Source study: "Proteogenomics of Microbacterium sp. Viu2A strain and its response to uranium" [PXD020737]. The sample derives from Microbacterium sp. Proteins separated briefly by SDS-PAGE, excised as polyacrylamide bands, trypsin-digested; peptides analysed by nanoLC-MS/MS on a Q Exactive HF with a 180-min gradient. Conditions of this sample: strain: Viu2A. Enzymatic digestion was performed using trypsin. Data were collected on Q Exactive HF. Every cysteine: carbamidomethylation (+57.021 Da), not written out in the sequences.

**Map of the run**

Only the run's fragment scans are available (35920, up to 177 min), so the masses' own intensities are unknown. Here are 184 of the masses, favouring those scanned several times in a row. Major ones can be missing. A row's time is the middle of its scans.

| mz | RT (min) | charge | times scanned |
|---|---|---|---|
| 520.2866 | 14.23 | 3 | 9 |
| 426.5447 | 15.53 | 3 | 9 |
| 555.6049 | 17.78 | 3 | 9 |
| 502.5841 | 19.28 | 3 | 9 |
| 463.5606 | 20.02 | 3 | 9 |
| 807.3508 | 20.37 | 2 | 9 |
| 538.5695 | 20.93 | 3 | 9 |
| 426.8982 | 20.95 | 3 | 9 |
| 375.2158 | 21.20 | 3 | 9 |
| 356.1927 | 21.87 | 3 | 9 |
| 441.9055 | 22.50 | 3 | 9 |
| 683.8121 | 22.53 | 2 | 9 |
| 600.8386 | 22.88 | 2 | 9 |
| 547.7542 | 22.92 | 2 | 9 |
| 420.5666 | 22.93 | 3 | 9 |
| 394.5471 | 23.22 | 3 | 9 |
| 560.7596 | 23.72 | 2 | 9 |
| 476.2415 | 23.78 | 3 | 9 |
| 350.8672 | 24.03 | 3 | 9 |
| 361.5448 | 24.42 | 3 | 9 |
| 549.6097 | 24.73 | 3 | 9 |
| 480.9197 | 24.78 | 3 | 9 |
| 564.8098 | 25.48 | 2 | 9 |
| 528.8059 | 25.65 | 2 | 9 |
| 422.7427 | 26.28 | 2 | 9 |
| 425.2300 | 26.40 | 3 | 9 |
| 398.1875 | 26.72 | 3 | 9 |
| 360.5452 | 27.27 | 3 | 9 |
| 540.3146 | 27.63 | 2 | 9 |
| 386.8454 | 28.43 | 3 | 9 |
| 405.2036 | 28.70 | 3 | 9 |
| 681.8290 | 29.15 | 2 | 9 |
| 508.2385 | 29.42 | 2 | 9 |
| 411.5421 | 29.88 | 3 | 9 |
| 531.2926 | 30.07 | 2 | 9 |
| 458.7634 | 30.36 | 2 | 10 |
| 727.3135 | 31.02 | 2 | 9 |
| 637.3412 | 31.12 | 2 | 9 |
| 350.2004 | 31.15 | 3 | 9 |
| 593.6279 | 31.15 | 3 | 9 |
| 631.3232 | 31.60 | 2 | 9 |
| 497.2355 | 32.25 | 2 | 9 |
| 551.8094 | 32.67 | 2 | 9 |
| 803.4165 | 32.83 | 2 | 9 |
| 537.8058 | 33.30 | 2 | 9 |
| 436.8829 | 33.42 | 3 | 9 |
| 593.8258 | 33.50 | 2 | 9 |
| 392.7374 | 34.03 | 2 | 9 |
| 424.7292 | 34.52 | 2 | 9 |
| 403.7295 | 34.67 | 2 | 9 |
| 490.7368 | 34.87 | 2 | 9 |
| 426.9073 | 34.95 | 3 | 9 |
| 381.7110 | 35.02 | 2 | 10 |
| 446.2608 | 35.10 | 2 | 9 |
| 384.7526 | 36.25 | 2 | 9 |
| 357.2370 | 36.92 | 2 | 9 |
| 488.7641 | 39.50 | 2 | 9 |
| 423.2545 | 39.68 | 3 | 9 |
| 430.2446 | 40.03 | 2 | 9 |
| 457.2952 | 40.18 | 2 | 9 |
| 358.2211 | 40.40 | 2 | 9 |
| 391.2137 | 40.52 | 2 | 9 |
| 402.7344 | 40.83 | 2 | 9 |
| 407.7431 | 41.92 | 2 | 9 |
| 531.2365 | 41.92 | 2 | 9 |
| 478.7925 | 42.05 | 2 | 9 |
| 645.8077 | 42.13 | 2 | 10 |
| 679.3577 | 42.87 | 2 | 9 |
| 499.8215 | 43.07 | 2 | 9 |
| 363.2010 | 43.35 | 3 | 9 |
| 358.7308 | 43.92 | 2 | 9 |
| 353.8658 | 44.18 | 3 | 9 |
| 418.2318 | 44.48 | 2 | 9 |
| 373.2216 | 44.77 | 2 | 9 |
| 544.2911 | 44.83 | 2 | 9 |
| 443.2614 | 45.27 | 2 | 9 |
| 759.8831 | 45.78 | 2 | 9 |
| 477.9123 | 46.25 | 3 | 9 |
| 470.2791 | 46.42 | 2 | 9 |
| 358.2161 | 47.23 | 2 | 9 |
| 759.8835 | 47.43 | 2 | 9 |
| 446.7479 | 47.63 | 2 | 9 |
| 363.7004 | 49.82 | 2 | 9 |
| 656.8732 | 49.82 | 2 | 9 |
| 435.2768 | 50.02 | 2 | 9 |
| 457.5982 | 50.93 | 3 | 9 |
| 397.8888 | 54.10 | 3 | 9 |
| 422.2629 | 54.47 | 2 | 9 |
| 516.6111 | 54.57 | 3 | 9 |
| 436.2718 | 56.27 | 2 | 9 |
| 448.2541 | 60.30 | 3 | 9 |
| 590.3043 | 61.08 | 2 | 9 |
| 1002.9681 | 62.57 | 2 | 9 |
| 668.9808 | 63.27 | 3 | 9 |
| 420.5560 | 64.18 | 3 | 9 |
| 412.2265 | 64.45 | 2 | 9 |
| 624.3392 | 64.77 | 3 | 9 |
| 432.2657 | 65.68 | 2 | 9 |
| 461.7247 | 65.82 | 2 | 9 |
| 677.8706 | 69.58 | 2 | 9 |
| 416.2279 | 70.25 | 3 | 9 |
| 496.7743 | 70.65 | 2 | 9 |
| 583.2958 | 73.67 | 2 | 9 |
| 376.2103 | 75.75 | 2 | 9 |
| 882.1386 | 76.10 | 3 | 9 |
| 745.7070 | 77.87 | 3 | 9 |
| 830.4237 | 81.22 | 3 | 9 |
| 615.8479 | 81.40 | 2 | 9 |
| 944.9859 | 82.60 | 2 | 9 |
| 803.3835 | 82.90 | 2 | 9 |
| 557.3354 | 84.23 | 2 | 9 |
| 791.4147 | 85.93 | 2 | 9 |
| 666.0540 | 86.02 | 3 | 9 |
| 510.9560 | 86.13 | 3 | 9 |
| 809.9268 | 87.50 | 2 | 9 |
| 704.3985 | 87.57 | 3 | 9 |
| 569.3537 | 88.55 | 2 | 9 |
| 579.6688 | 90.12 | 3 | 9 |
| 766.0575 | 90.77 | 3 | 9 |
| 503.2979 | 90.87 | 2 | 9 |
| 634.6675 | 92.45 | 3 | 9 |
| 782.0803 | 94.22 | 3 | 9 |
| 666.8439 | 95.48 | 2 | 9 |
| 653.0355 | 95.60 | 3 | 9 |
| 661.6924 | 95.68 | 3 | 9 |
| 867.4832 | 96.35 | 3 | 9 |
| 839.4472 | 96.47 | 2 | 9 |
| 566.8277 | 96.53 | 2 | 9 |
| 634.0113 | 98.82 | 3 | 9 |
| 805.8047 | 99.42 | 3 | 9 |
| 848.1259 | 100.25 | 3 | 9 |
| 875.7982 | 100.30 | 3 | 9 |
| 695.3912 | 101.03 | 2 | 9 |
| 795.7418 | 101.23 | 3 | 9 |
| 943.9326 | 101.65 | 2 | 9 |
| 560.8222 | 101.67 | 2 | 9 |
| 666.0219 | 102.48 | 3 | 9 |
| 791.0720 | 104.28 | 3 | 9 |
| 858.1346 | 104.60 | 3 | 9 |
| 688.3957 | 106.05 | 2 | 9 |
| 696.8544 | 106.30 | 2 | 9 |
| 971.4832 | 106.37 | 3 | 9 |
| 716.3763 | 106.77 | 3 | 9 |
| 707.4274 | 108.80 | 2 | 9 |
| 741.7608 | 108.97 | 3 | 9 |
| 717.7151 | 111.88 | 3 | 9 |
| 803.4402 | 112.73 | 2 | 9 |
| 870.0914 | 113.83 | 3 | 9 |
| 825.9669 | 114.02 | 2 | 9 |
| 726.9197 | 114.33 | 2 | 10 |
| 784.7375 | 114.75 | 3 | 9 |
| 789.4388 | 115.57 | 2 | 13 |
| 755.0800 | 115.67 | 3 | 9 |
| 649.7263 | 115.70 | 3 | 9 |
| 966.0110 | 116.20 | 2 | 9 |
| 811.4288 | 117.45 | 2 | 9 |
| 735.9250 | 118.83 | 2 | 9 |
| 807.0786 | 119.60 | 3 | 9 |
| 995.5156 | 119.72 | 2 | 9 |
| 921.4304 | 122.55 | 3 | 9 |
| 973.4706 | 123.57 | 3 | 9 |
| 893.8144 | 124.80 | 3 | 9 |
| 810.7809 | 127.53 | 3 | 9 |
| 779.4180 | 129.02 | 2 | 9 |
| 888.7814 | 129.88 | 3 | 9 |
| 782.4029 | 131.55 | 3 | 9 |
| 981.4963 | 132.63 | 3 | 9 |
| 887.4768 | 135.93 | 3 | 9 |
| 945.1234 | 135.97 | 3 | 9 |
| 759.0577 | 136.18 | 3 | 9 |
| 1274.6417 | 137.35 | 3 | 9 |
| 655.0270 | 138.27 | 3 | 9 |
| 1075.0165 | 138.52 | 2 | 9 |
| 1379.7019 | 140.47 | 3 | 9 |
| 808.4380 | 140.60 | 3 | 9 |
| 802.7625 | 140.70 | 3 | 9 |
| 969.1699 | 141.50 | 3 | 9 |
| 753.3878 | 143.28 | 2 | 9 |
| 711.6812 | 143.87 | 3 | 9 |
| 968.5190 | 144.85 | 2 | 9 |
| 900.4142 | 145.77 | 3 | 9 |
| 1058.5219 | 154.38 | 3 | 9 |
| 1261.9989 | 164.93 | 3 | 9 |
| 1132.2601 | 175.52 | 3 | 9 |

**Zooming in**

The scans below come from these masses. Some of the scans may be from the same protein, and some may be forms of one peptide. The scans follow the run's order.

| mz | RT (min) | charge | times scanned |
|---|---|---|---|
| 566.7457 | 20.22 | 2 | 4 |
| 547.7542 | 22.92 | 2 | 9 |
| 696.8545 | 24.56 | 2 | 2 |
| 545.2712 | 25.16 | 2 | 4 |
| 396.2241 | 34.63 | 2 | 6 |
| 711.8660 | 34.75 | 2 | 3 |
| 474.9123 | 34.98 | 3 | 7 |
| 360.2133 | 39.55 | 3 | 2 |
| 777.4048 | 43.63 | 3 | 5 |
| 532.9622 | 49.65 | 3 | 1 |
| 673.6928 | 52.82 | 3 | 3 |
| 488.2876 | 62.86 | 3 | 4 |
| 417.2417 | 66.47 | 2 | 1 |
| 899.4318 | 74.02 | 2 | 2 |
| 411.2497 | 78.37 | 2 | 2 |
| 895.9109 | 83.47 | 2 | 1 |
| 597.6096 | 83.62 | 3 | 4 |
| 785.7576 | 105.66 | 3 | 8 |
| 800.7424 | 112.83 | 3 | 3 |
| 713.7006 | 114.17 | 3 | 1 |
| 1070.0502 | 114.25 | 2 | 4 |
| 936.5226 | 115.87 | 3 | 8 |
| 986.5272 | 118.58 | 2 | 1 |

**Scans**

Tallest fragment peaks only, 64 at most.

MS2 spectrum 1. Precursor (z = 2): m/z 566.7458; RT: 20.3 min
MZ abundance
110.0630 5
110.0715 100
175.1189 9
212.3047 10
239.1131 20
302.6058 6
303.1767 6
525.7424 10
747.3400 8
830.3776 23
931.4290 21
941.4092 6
Marked peaks:
ion	m/z
imm. H	110.0715
y1	175.1189
b2	239.1131
y3	303.1767
y6	747.3400
y7-CH4SO	830.3776
y8-CH4SO	931.4290
Plausible peptides:
* HTM(ox)WEEGAR	0.99
Protein: Cytochrome bc1 complex Rieske iron-sulfur subunit (F6W70_10195, A0AAD3X840, Microbacterium maritypicum)

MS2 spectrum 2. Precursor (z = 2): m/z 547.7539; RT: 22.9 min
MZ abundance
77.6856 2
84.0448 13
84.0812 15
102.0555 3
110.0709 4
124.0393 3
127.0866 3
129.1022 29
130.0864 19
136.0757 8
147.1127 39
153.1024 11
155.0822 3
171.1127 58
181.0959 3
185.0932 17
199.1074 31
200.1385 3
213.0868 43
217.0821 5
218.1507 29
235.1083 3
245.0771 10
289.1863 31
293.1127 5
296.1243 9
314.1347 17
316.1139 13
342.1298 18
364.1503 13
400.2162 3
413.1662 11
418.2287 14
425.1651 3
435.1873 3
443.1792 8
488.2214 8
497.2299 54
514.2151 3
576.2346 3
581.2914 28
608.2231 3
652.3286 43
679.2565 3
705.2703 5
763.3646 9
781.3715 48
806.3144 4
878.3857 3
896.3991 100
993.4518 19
Marked peaks:
ion	m/z
imm. E-H2O	84.0448
imm. K-NH3	84.0812
imm. E	102.0555
y1-H2O	129.1022
y1-NH3	130.0864
imm. Y	136.0757
y1	147.1127
a2	171.1127
b2-H2O	181.0959
internal-PD-CO	185.0932
b2	199.1074
y2-H2O	200.1385
internal-PD	213.0868
internal-DE-CO	217.0821
y2	218.1507
internal-AY	235.1083
internal-DE	245.0771
y3	289.1863
internal-YE	293.1127
b3-H2O	296.1243
b3	314.1347
internal-DEA	316.1139
internal-PDE	342.1298
internal-EAY	364.1503
y4-H2O	400.2162
internal-PDEA	413.1662
y4	418.2287
b4-H2O	425.1651
internal-AYEA	435.1873
b4	443.1792
y9-H2O²⁺	488.2214
y9²⁺	497.2299
b5	514.2151
y5	581.2914
y6	652.3286
internal-PDEAYE	705.2703
y7-H2O	763.3646
y7	781.3715
b7	806.3144
y8-H2O	878.3857
y8	896.3991
y9	993.4518
Plausible peptides:
* TPDEAYEAAK	0.99
Protein: Succinate--CoA ligase [ADP-forming] subunit beta (sucC, A0AAD3X1V0, Microbacterium maritypicum)

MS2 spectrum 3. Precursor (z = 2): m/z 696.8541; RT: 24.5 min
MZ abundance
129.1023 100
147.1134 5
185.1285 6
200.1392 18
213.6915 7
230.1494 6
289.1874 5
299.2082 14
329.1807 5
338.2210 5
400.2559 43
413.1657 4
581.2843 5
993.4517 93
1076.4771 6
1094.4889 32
Compared with scan 2, the neutral mass is about 298.20 Da heavier. Recurring here: scan 2's y1, y3 and y9.
Marked peaks:
ion	m/z
y1-H2O	129.1023
y1	147.1134
y2-H2O	200.1392
internal-KT	230.1494
y3	289.1874
b3	299.2082
b4	400.2559
internal-PDEA	413.1657
y9	993.4517
y10	1094.4889
Plausible peptides:
* VAKTPDEAYEAAK	0.90
Protein: Succinate--CoA ligase [ADP-forming] subunit beta (sucC, A0AAD3X1V0, Microbacterium maritypicum)

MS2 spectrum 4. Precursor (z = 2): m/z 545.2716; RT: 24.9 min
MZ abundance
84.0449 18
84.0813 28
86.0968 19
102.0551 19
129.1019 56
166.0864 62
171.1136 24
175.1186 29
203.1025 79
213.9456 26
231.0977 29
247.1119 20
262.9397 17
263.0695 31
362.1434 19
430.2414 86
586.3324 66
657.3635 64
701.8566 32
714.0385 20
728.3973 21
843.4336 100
Marked peaks:
ion	m/z
y1	175.1186
b2	247.1119
internal-M(ox)D	263.0695
b3	362.1434
y4	430.2414
y6	586.3324
y7	657.3635
y8	728.3973
y9	843.4336
Plausible peptides:
* VM(ox)DAAGVPTGR	0.99
Protein: Phosphoribosylamine--glycine ligase (purD, A0A4Y4B4H3, Microbacterium maritypicum)

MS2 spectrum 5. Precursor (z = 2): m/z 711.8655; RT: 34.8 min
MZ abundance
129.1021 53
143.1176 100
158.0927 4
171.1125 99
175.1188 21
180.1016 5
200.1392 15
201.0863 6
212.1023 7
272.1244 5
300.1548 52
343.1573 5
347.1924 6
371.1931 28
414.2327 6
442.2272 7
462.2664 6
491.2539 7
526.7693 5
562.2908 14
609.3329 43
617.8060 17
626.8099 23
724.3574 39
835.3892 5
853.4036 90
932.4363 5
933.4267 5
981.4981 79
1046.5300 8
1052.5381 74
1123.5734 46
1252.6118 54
Marked peaks:
ion	m/z
a2	143.1176
y1-NH3	158.0927
b2	171.1125
y1	175.1188
internal-AK	200.1392
internal-EA	201.0863
internal-EAA	272.1244
b3	300.1548
b4	371.1931
a5	414.2327
b5	442.2272
y4	462.2664
y8²⁺	491.2539
y9²⁺	526.7693
y10²⁺	562.2908
y5	609.3329
y11-H2O²⁺	617.8060
y11²⁺	626.8099
y6	724.3574
y7-H2O	835.3892
y7	853.4036
y8	981.4981
y9	1052.5381
y10	1123.5734
y11	1252.6118
Plausible peptides:
* AVEAAKEDFSTVR	0.99
Protein: Ribosome recycling factor (frr, A0ACD4B1T8, Microbacterium maritypicum)

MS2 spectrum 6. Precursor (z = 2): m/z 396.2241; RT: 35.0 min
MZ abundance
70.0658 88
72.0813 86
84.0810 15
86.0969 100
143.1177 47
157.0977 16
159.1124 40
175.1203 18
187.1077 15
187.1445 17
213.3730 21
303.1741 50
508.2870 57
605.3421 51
Marked peaks:
ion	m/z
imm. P	70.0658
imm. V	72.0813
a2	159.1124
y1	175.1203
b2	187.1077
y5²⁺	303.1741
y4	508.2870
y5	605.3421
Plausible peptides:
* VSPSFVR	0.90
Protein: Siderophore-interacting protein (PWF71_01910, A0AAJ5VC26, Microbacterium maritypicum)

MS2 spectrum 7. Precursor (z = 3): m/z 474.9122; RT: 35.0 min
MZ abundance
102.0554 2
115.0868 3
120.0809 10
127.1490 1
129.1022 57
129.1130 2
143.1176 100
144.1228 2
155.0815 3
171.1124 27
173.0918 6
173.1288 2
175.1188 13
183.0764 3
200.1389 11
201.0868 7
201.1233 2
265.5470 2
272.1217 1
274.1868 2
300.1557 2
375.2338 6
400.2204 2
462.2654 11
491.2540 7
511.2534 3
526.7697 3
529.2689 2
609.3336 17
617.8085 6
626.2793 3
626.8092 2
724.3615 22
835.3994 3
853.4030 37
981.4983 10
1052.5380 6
Same neutral mass as scan 5, in a different charge state and at about the same time. Recurring here: scan 5's y5, y6, y7, y8, y8²⁺, y9, y9²⁺ and y11²⁺.
Marked peaks:
ion	m/z
imm. E	102.0554
imm. F	120.0809
imm. R	129.1130
a2	143.1176
a2+i	144.1228
b2	171.1124
internal-EA-CO	173.0918
internal-TV-CO	173.1288
y1	175.1188
internal-EA-H2O	183.0764
internal-AK	200.1389
internal-EA	201.0868
internal-TV	201.1233
internal-EAA	272.1217
y2	274.1868
b3	300.1557
y3	375.2338
internal-EAAK	400.2204
y4	462.2654
y8²⁺	491.2540
y9²⁺	526.7697
y5	609.3336
y11-H2O²⁺	617.8085
y11²⁺	626.8092
y6	724.3615
y7-H2O	835.3994
y7	853.4030
y8	981.4983
y9	1052.5380
Plausible peptides:
* AVEAAKEDFSTVR	0.99
Protein: Ribosome recycling factor (frr, A0ACD4B1T8, Microbacterium maritypicum)

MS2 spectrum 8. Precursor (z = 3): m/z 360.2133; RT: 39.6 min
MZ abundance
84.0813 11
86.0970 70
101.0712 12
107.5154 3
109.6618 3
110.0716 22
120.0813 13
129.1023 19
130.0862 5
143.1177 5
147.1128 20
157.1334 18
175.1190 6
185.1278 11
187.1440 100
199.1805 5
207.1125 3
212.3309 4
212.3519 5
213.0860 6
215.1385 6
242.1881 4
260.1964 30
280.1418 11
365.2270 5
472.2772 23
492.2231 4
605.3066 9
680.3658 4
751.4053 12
Marked peaks:
ion	m/z
imm. K-NH3	84.0813
imm. L/I	86.0970
imm. H	110.0716
y1-H2O	129.1023
y1-NH3	130.0862
y1	147.1128
internal-IA-CO	157.1334
internal-IA	185.1278
a2	187.1440
internal-PD	213.0860
b2	215.1385
y2-H2O	242.1881
y2	260.1964
internal-AAH	280.1418
y4	472.2772
y6	680.3658
y7	751.4053
Plausible peptides:
* TLIAAHPDLK	0.99
Protein: ABC transporter substrate-binding protein (NMQ05_16040, A0ACD4B5K0, Microbacterium maritypicum)

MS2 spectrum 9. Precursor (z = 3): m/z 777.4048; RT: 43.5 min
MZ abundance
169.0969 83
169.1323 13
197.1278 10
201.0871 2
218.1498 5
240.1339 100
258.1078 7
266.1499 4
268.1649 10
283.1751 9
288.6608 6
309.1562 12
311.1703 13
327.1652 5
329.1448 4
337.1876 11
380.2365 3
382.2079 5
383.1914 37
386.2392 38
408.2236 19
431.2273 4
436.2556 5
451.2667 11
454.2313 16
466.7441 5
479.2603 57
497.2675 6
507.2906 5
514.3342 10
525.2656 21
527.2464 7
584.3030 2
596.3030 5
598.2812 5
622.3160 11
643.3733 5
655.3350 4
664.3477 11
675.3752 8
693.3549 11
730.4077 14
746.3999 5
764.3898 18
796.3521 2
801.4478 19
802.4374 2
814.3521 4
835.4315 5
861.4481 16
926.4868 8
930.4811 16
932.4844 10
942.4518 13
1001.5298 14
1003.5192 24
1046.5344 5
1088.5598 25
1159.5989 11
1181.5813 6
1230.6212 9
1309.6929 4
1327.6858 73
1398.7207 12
Marked peaks:
ion	m/z
b2	169.0969
internal-PV-CO	169.1323
internal-PV	197.1278
internal-AE	201.0871
y2	218.1498
b3	240.1339
internal-ADA	258.1078
internal-APV	268.1649
internal-AAPA	311.1703
internal-PAAS	327.1652
internal-ADAA	329.1448
b4	337.1876
internal-PVAD	383.1914
y4	386.2392
b5	408.2236
internal-PAAPV	436.2556
a6	451.2667
internal-PVADA	454.2313
b6	479.2603
internal-PAAPVA	507.2906
y5	514.3342
internal-PVADAA	525.2656
internal-PAASAE	527.2464
y6	643.3733
y14-H2O²⁺	655.3350
y14²⁺	664.3477
b8	675.3752
y7	730.4077
y8	801.4478
b10	861.4481
y20²⁺	926.4868
y9	930.4811
b11	932.4844
y10	1001.5298
b12	1003.5192
y11	1088.5598
y12	1159.5989
y13	1230.6212
y14-H2O	1309.6929
y14	1327.6858
y15	1398.7207
Plausible peptides:
* PAAPAAPVADAAPAASAEASEKPAAK	0.90
Protein: Dehydrogenase (MLI01_18460, A0A4Y4B5A4, Microbacterium maritypicum)

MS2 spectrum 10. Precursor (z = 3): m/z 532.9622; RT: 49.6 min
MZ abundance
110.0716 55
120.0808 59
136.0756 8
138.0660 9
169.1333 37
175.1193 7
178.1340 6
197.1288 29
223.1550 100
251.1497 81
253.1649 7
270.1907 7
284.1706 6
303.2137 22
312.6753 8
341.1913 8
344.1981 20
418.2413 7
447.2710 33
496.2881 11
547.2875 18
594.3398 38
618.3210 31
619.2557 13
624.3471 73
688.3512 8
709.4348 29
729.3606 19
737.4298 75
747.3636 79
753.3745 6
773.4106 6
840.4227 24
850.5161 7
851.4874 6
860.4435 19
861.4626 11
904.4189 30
Marked peaks:
ion	m/z
b3-H2O²⁺	175.1193
b2-NH3	253.1649
b2	270.1907
y2	303.2137
b5²⁺	312.6753
y3	418.2413
b4	496.2881
y4	547.2875
y5	618.3210
b5	624.3471
a6	709.4348
b6	737.4298
y6	747.3636
b7	850.5161
y7	860.4435
Plausible peptides:
* LRPEQLIEAEDRK	0.99
Protein: Cytochrome bc1 complex Rieske iron-sulfur subunit (F6W70_10195, A0AAD3X840, Microbacterium maritypicum)
Likely interfering peptide: HIPVFVSETM(ox)VGHK (3+), giving b2 251.1497, y2 284.1706, y3 341.1913, b4 447.2710, b5 594.3398, y8 904.4189

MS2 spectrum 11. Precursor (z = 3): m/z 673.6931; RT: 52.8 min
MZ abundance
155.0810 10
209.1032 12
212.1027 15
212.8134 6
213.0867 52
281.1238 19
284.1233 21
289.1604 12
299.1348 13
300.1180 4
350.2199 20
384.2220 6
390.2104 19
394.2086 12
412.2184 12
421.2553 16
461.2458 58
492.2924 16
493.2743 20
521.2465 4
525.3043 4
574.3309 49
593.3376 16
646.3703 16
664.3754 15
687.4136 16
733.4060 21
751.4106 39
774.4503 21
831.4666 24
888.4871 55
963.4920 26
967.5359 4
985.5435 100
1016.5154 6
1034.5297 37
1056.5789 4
Marked peaks:
ion	m/z
internal-PG	155.0810
internal-HA	209.1032
internal-PGG	212.1027
internal-PD	213.0867
internal-PDA	284.1233
y3	289.1604
internal-PGGS	299.1348
internal-SPD	300.1180
b3	350.2199
y4	390.2104
internal-PGGSL	412.2184
b4	421.2553
y5	461.2458
b5	492.2924
y11²⁺	493.2743
internal-PGGSLI	525.3043
y6	574.3309
b6	593.3376
b7-H2O	646.3703
b7	664.3754
y7	687.4136
b8-H2O	733.4060
b8	751.4106
y8	774.4503
y9	831.4666
y10	888.4871
b10	963.4920
y11-H2O	967.5359
y11	985.5435
b11-H2O	1016.5154
b11	1034.5297
y12	1056.5789
Plausible peptides:
* LVHAATASPDAPGGSLIATGGR	0.99
Protein: Phosphoribosylamine--glycine ligase (purD, A0A4Y4B4H3, Microbacterium maritypicum)

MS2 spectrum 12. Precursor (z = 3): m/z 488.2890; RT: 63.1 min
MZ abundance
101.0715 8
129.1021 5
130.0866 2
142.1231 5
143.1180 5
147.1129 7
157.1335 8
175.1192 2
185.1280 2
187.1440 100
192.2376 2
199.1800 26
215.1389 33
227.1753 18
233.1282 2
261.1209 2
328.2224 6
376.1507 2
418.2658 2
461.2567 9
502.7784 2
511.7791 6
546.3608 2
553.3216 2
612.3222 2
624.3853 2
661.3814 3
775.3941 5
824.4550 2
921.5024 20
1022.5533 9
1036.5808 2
Marked peaks:
ion	m/z
y1-H2O	129.1021
y1-NH3	130.0866
y1	147.1129
internal-AL-CO	157.1335
internal-AL	185.1280
a2	187.1440
internal-LI-CO	199.1800
b2	215.1389
internal-LI	227.1753
internal-PY-CO	233.1282
internal-PY	261.1209
b3	328.2224
internal-PYD	376.1507
y4	418.2658
y8²⁺	461.2567
y9-H2O²⁺	502.7784
y9²⁺	511.7791
y5	546.3608
y6	661.3814
y7	824.4550
y8	921.5024
y9	1022.5533
Plausible peptides:
* TLIITPYDKSALK	0.99
Protein: Ribosome recycling factor (frr, A0ACD4B1T8, Microbacterium maritypicum)

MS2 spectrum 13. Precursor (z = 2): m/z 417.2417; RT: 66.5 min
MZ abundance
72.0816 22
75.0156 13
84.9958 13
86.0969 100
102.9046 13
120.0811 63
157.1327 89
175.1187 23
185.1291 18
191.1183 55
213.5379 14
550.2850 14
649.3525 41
Marked peaks:
ion	m/z
imm. V	72.0816
imm. L/I	86.0969
a2	157.1327
y1	175.1187
b2	185.1291
y4	550.2850
y5	649.3525
Plausible peptides:
* AIVLMMR	0.95
Protein: Cytochrome bc1 complex Rieske iron-sulfur subunit (F6W70_10195, A0AAD3X840, Microbacterium maritypicum)

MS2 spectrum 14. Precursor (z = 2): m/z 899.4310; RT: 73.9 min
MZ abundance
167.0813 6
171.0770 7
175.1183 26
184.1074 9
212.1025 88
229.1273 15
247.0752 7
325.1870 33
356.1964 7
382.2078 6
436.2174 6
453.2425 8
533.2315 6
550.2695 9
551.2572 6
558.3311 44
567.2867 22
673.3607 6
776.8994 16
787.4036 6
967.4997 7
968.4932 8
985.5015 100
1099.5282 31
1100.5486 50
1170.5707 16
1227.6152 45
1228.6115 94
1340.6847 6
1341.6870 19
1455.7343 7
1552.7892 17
Marked peaks:
ion	m/z
y1	175.1183
internal-PN-CO	184.1074
internal-PN	212.1025
b2	247.0752
internal-PNL	325.1870
internal-PNLG	382.2078
y8-NH3²⁺	436.2174
internal-PNLGA	453.2425
y10²⁺	550.2695
y5	558.3311
internal-PNLGAN	567.2867
y6	673.3607
y7	787.4036
y9-H2O	967.4997
y9-NH3	968.4932
y9	985.5015
y10	1099.5282
y11	1170.5707
y12	1227.6152
y13	1340.6847
Plausible peptides:
* DMPNLGANPTNDGNLVR	0.99
Protein: Ribosome recycling factor (frr, A0ACD4B1T8, Microbacterium maritypicum)

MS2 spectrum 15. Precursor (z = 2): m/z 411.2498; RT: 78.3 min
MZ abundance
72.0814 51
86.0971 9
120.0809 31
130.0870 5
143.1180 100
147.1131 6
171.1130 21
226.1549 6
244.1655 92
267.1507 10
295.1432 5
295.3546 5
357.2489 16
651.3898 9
Marked peaks:
ion	m/z
imm. V	72.0814
imm. L/I	86.0971
imm. F	120.0809
y1-NH3	130.0870
a2	143.1180
y1	147.1131
b2	171.1130
y2-H2O	226.1549
y2	244.1655
internal-FF-CO	267.1507
internal-FF	295.1432
y3	357.2489
y5	651.3898
Plausible peptides:
* AVFFLPK	0.99
Protein: ABC transporter permease (PWF71_05520, A0AAJ5VD76, Microbacterium maritypicum)

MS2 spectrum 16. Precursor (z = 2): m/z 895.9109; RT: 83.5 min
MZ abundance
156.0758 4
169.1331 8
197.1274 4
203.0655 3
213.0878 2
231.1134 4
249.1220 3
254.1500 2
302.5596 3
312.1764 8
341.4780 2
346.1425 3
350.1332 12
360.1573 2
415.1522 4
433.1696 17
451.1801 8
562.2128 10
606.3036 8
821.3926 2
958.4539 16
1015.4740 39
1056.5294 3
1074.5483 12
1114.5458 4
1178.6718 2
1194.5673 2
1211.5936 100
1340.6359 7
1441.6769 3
Marked peaks:
ion	m/z
y1	156.0758
internal-PV-CO	169.1331
internal-PV	197.1274
b2	203.0655
internal-FT-H2O	231.1134
internal-FT	249.1220
internal-PVG	254.1500
y2	312.1764
b3	350.1332
b4-H2O	433.1696
b4	451.1801
b5-H2O	562.2128
y10²⁺	606.3036
y7	958.4539
y8	1015.4740
y9	1114.5458
y10-NH3	1194.5673
y10	1211.5936
y11	1340.6359
y12	1441.6769
Plausible peptides:
* SDFTEPVGPSFWERH	0.99
Protein: Cytochrome bc1 complex Rieske iron-sulfur subunit (F6W70_10195, A0AAD3X840, Microbacterium maritypicum)

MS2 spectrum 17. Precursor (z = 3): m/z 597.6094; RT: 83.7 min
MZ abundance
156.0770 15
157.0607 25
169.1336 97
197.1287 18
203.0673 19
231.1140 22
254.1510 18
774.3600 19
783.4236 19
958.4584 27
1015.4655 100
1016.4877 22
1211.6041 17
The same neutral mass as scan 16, at another charge and at about the same time. Shared peaks include scan 16's b2, y1, y7, y8 and y10.
Marked peaks:
ion	m/z
y1	156.0770
internal-PV-CO	169.1336
internal-PV	197.1287
b2	203.0673
internal-PVG	254.1510
y5	774.3600
y7	958.4584
y8	1015.4655
y10	1211.6041
Plausible peptides:
* SDFTEPVGPSFWERH	0.90
Protein: Cytochrome bc1 complex Rieske iron-sulfur subunit (F6W70_10195, A0AAD3X840, Microbacterium maritypicum)

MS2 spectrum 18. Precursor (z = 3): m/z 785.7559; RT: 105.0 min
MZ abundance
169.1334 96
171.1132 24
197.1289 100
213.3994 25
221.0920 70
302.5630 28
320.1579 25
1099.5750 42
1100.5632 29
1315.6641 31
Marked peaks:
ion	m/z
b2	221.0920
b3	320.1579
y10	1099.5750
y12	1315.6641
Plausible peptides:
* YGVPVLAGIVADTPEEVRAAAEK	0.60
Protein: Succinate--CoA ligase [ADP-forming] subunit beta (sucC, A0AAD3X1V0, Microbacterium maritypicum), if the peptide is right

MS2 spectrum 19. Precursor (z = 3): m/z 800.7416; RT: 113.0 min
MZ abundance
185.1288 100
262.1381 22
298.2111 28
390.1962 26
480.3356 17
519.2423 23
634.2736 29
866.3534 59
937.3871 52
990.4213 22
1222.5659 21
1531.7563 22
Marked peaks:
ion	m/z
b2	185.1288
y2	262.1381
b3	298.2111
y4	390.1962
y5	519.2423
y6	634.2736
y8	866.3534
y9	937.3871
y10-H2O	990.4213
y12	1222.5659
y15	1531.7563
Plausible peptides:
* AILAEYAHPLVTLAATMDEGADK	0.90
Protein: Succinate--CoA ligase [ADP-forming] subunit beta (sucC, A0AAD3X1V0, Microbacterium maritypicum)

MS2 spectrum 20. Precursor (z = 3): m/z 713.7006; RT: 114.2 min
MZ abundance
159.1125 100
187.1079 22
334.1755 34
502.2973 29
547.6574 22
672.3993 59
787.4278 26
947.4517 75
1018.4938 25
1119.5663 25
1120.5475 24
Marked peaks:
ion	m/z
y3²⁺	159.1125
b2	187.1079
b3	334.1755
y5	502.2973
y7	672.3993
y8	787.4278
y9	947.4517
y10	1018.4938
Plausible peptides:
* SVFVNVFGGITACDAVANGIK	0.90
Protein: Succinate--CoA ligase [ADP-forming] subunit beta (sucC, A0AAD3X1V0, Microbacterium maritypicum)

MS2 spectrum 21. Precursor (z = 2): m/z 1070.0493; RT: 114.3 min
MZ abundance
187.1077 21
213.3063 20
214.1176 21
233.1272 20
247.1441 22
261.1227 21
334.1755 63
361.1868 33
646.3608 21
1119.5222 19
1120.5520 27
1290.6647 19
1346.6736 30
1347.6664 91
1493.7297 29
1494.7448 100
Marked peaks:
ion	m/z
b2	187.1077
b3	334.1755
internal-FVN	361.1868
b6	646.3608
y14	1346.6736
y15	1493.7297
Plausible peptides:
* SVFVNVFGGITACDAVANGIK	0.60
Protein: Succinate--CoA ligase [ADP-forming] subunit beta (sucC, A0AAD3X1V0, Microbacterium maritypicum), if the peptide is right

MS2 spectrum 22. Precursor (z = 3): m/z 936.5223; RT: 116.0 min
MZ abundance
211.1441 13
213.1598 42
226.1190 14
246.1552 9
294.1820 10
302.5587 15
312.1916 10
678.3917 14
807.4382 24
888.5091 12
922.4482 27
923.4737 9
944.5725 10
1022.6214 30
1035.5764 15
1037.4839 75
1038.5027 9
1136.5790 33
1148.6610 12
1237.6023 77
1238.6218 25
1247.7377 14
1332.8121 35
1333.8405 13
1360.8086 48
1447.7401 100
Marked peaks:
ion	m/z
internal-PL	211.1441
b2	213.1598
internal-PQ	226.1190
y2	246.1552
internal-PIT-H2O	294.1820
internal-PIT	312.1916
y6	678.3917
y7	807.4382
y8	922.4482
b10	1022.6214
y9	1037.4839
y10	1136.5790
y11	1237.6023
b12	1247.7377
a13	1332.8121
b13	1360.8086
y13	1447.7401
Plausible peptides:
* VIFGPAARPLPQLPITVDDEGYLVAR	0.90
Protein: a variant or close relative of Cytochrome bc1 complex Rieske iron-sulfur subunit (F6W70_10195, A0AAD3X840, Microbacterium maritypicum)

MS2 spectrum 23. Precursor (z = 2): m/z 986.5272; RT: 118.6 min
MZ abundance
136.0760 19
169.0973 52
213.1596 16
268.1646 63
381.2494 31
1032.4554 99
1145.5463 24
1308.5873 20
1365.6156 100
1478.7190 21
Marked peaks:
ion	m/z
imm. Y	136.0760
internal-PA	169.0973
internal-VL	213.1596
internal-PAV	268.1646
internal-IPAV	381.2494
y10	1032.4554
y11	1145.5463
y12	1308.5873
y13	1365.6156
y14	1478.7190
Plausible peptides:
* LIPAVLGYLGDADAADEIR	0.90
Protein: Siderophore-interacting protein (PWF71_01910, A0AAJ5VC26, Microbacterium maritypicum)

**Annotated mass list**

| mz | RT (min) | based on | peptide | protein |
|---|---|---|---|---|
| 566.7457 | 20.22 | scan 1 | HTM(ox)WEEGAR | Cytochrome bc1 complex Rieske iron-sulfur subunit (A0AAD3X840) |
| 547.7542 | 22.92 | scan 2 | TPDEAYEAAK | sucC |
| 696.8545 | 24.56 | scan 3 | VAKTPDEAYEAAK | sucC |
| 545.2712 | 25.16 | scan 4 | VM(ox)DAAGVPTGR | purD |
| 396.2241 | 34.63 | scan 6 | VSPSFVR | Siderophore-interacting protein (A0AAJ5VC26) |
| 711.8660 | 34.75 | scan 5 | AVEAAKEDFSTVR | frr |
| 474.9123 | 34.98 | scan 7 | AVEAAKEDFSTVR | frr |
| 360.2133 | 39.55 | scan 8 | TLIAAHPDLK | ABC transporter substrate-binding protein (A0ACD4B5K0) |
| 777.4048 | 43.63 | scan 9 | PAAPAAPVADAAPAASAEASEKPAAK | Dehydrogenase (A0A4Y4B5A4) |
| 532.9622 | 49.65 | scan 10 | LRPEQLIEAEDRK | Cytochrome bc1 complex Rieske iron-sulfur subunit (A0AAD3X840) |
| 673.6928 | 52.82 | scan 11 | LVHAATASPDAPGGSLIATGGR | purD |
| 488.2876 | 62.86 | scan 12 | TLIITPYDKSALK | frr |
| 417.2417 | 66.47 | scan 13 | AIVLMMR | Cytochrome bc1 complex Rieske iron-sulfur subunit (A0AAD3X840) |
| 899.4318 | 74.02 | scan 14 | DMPNLGANPTNDGNLVR | frr |
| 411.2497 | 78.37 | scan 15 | AVFFLPK | ABC transporter permease (A0AAJ5VD76) |
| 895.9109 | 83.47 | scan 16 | SDFTEPVGPSFWERH | Cytochrome bc1 complex Rieske iron-sulfur subunit (A0AAD3X840) |
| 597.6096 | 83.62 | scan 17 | SDFTEPVGPSFWERH | Cytochrome bc1 complex Rieske iron-sulfur subunit (A0AAD3X840) |
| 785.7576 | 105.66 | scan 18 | YGVPVLAGIVADTPEEVRAAAEK (uncertain) | sucC, if the peptide is right |
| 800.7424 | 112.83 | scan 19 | AILAEYAHPLVTLAATMDEGADK | sucC |
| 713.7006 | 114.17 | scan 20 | SVFVNVFGGITACDAVANGIK | sucC |
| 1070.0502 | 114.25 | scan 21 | SVFVNVFGGITACDAVANGIK (uncertain) | sucC, if the peptide is right |
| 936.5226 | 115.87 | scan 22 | VIFGPAARPLPQLPITVDDEGYLVAR | a variant or close relative of Cytochrome bc1 complex Rieske iron-sulfur subunit (A0AAD3X840) |
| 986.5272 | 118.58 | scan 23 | LIPAVLGYLGDADAADEIR | Siderophore-interacting protein (A0AAJ5VC26) |

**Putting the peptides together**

- Scans 1, 10, 13, 16, 17 and 22: 5 peptides of Cytochrome bc1 complex Rieske iron-sulfur subunit (F6W70_10195, A0AAD3X840, Microbacterium maritypicum) or of its close relatives.
- Scans 2, 3, 19 and 20: 4 peptides of Succinate--CoA ligase [ADP-forming] subunit beta (sucC, A0AAD3X1V0, Microbacterium maritypicum). These scans cover residues 61-73, 311-331 and 359-381 of its 388 residues. Scans 18 and 21 may belong here too.
- Scans 4 and 11: 2 peptides of Phosphoribosylamine--glycine ligase (purD, A0A4Y4B4H3, Microbacterium maritypicum). These scans cover residues 109-119 and 362-383 of its 425 residues.
- Scans 5, 7, 12 and 14: 3 peptides of Ribosome recycling factor (frr, A0ACD4B1T8, Microbacterium maritypicum). These scans cover residues 16-28, 64-76 and 84-100 of its 184 residues.
- Scans 6 and 23: 2 peptides of Siderophore-interacting protein (PWF71_01910, A0AAJ5VC26, Microbacterium maritypicum). These scans cover residues 26-32 and 227-245 of its 320 residues.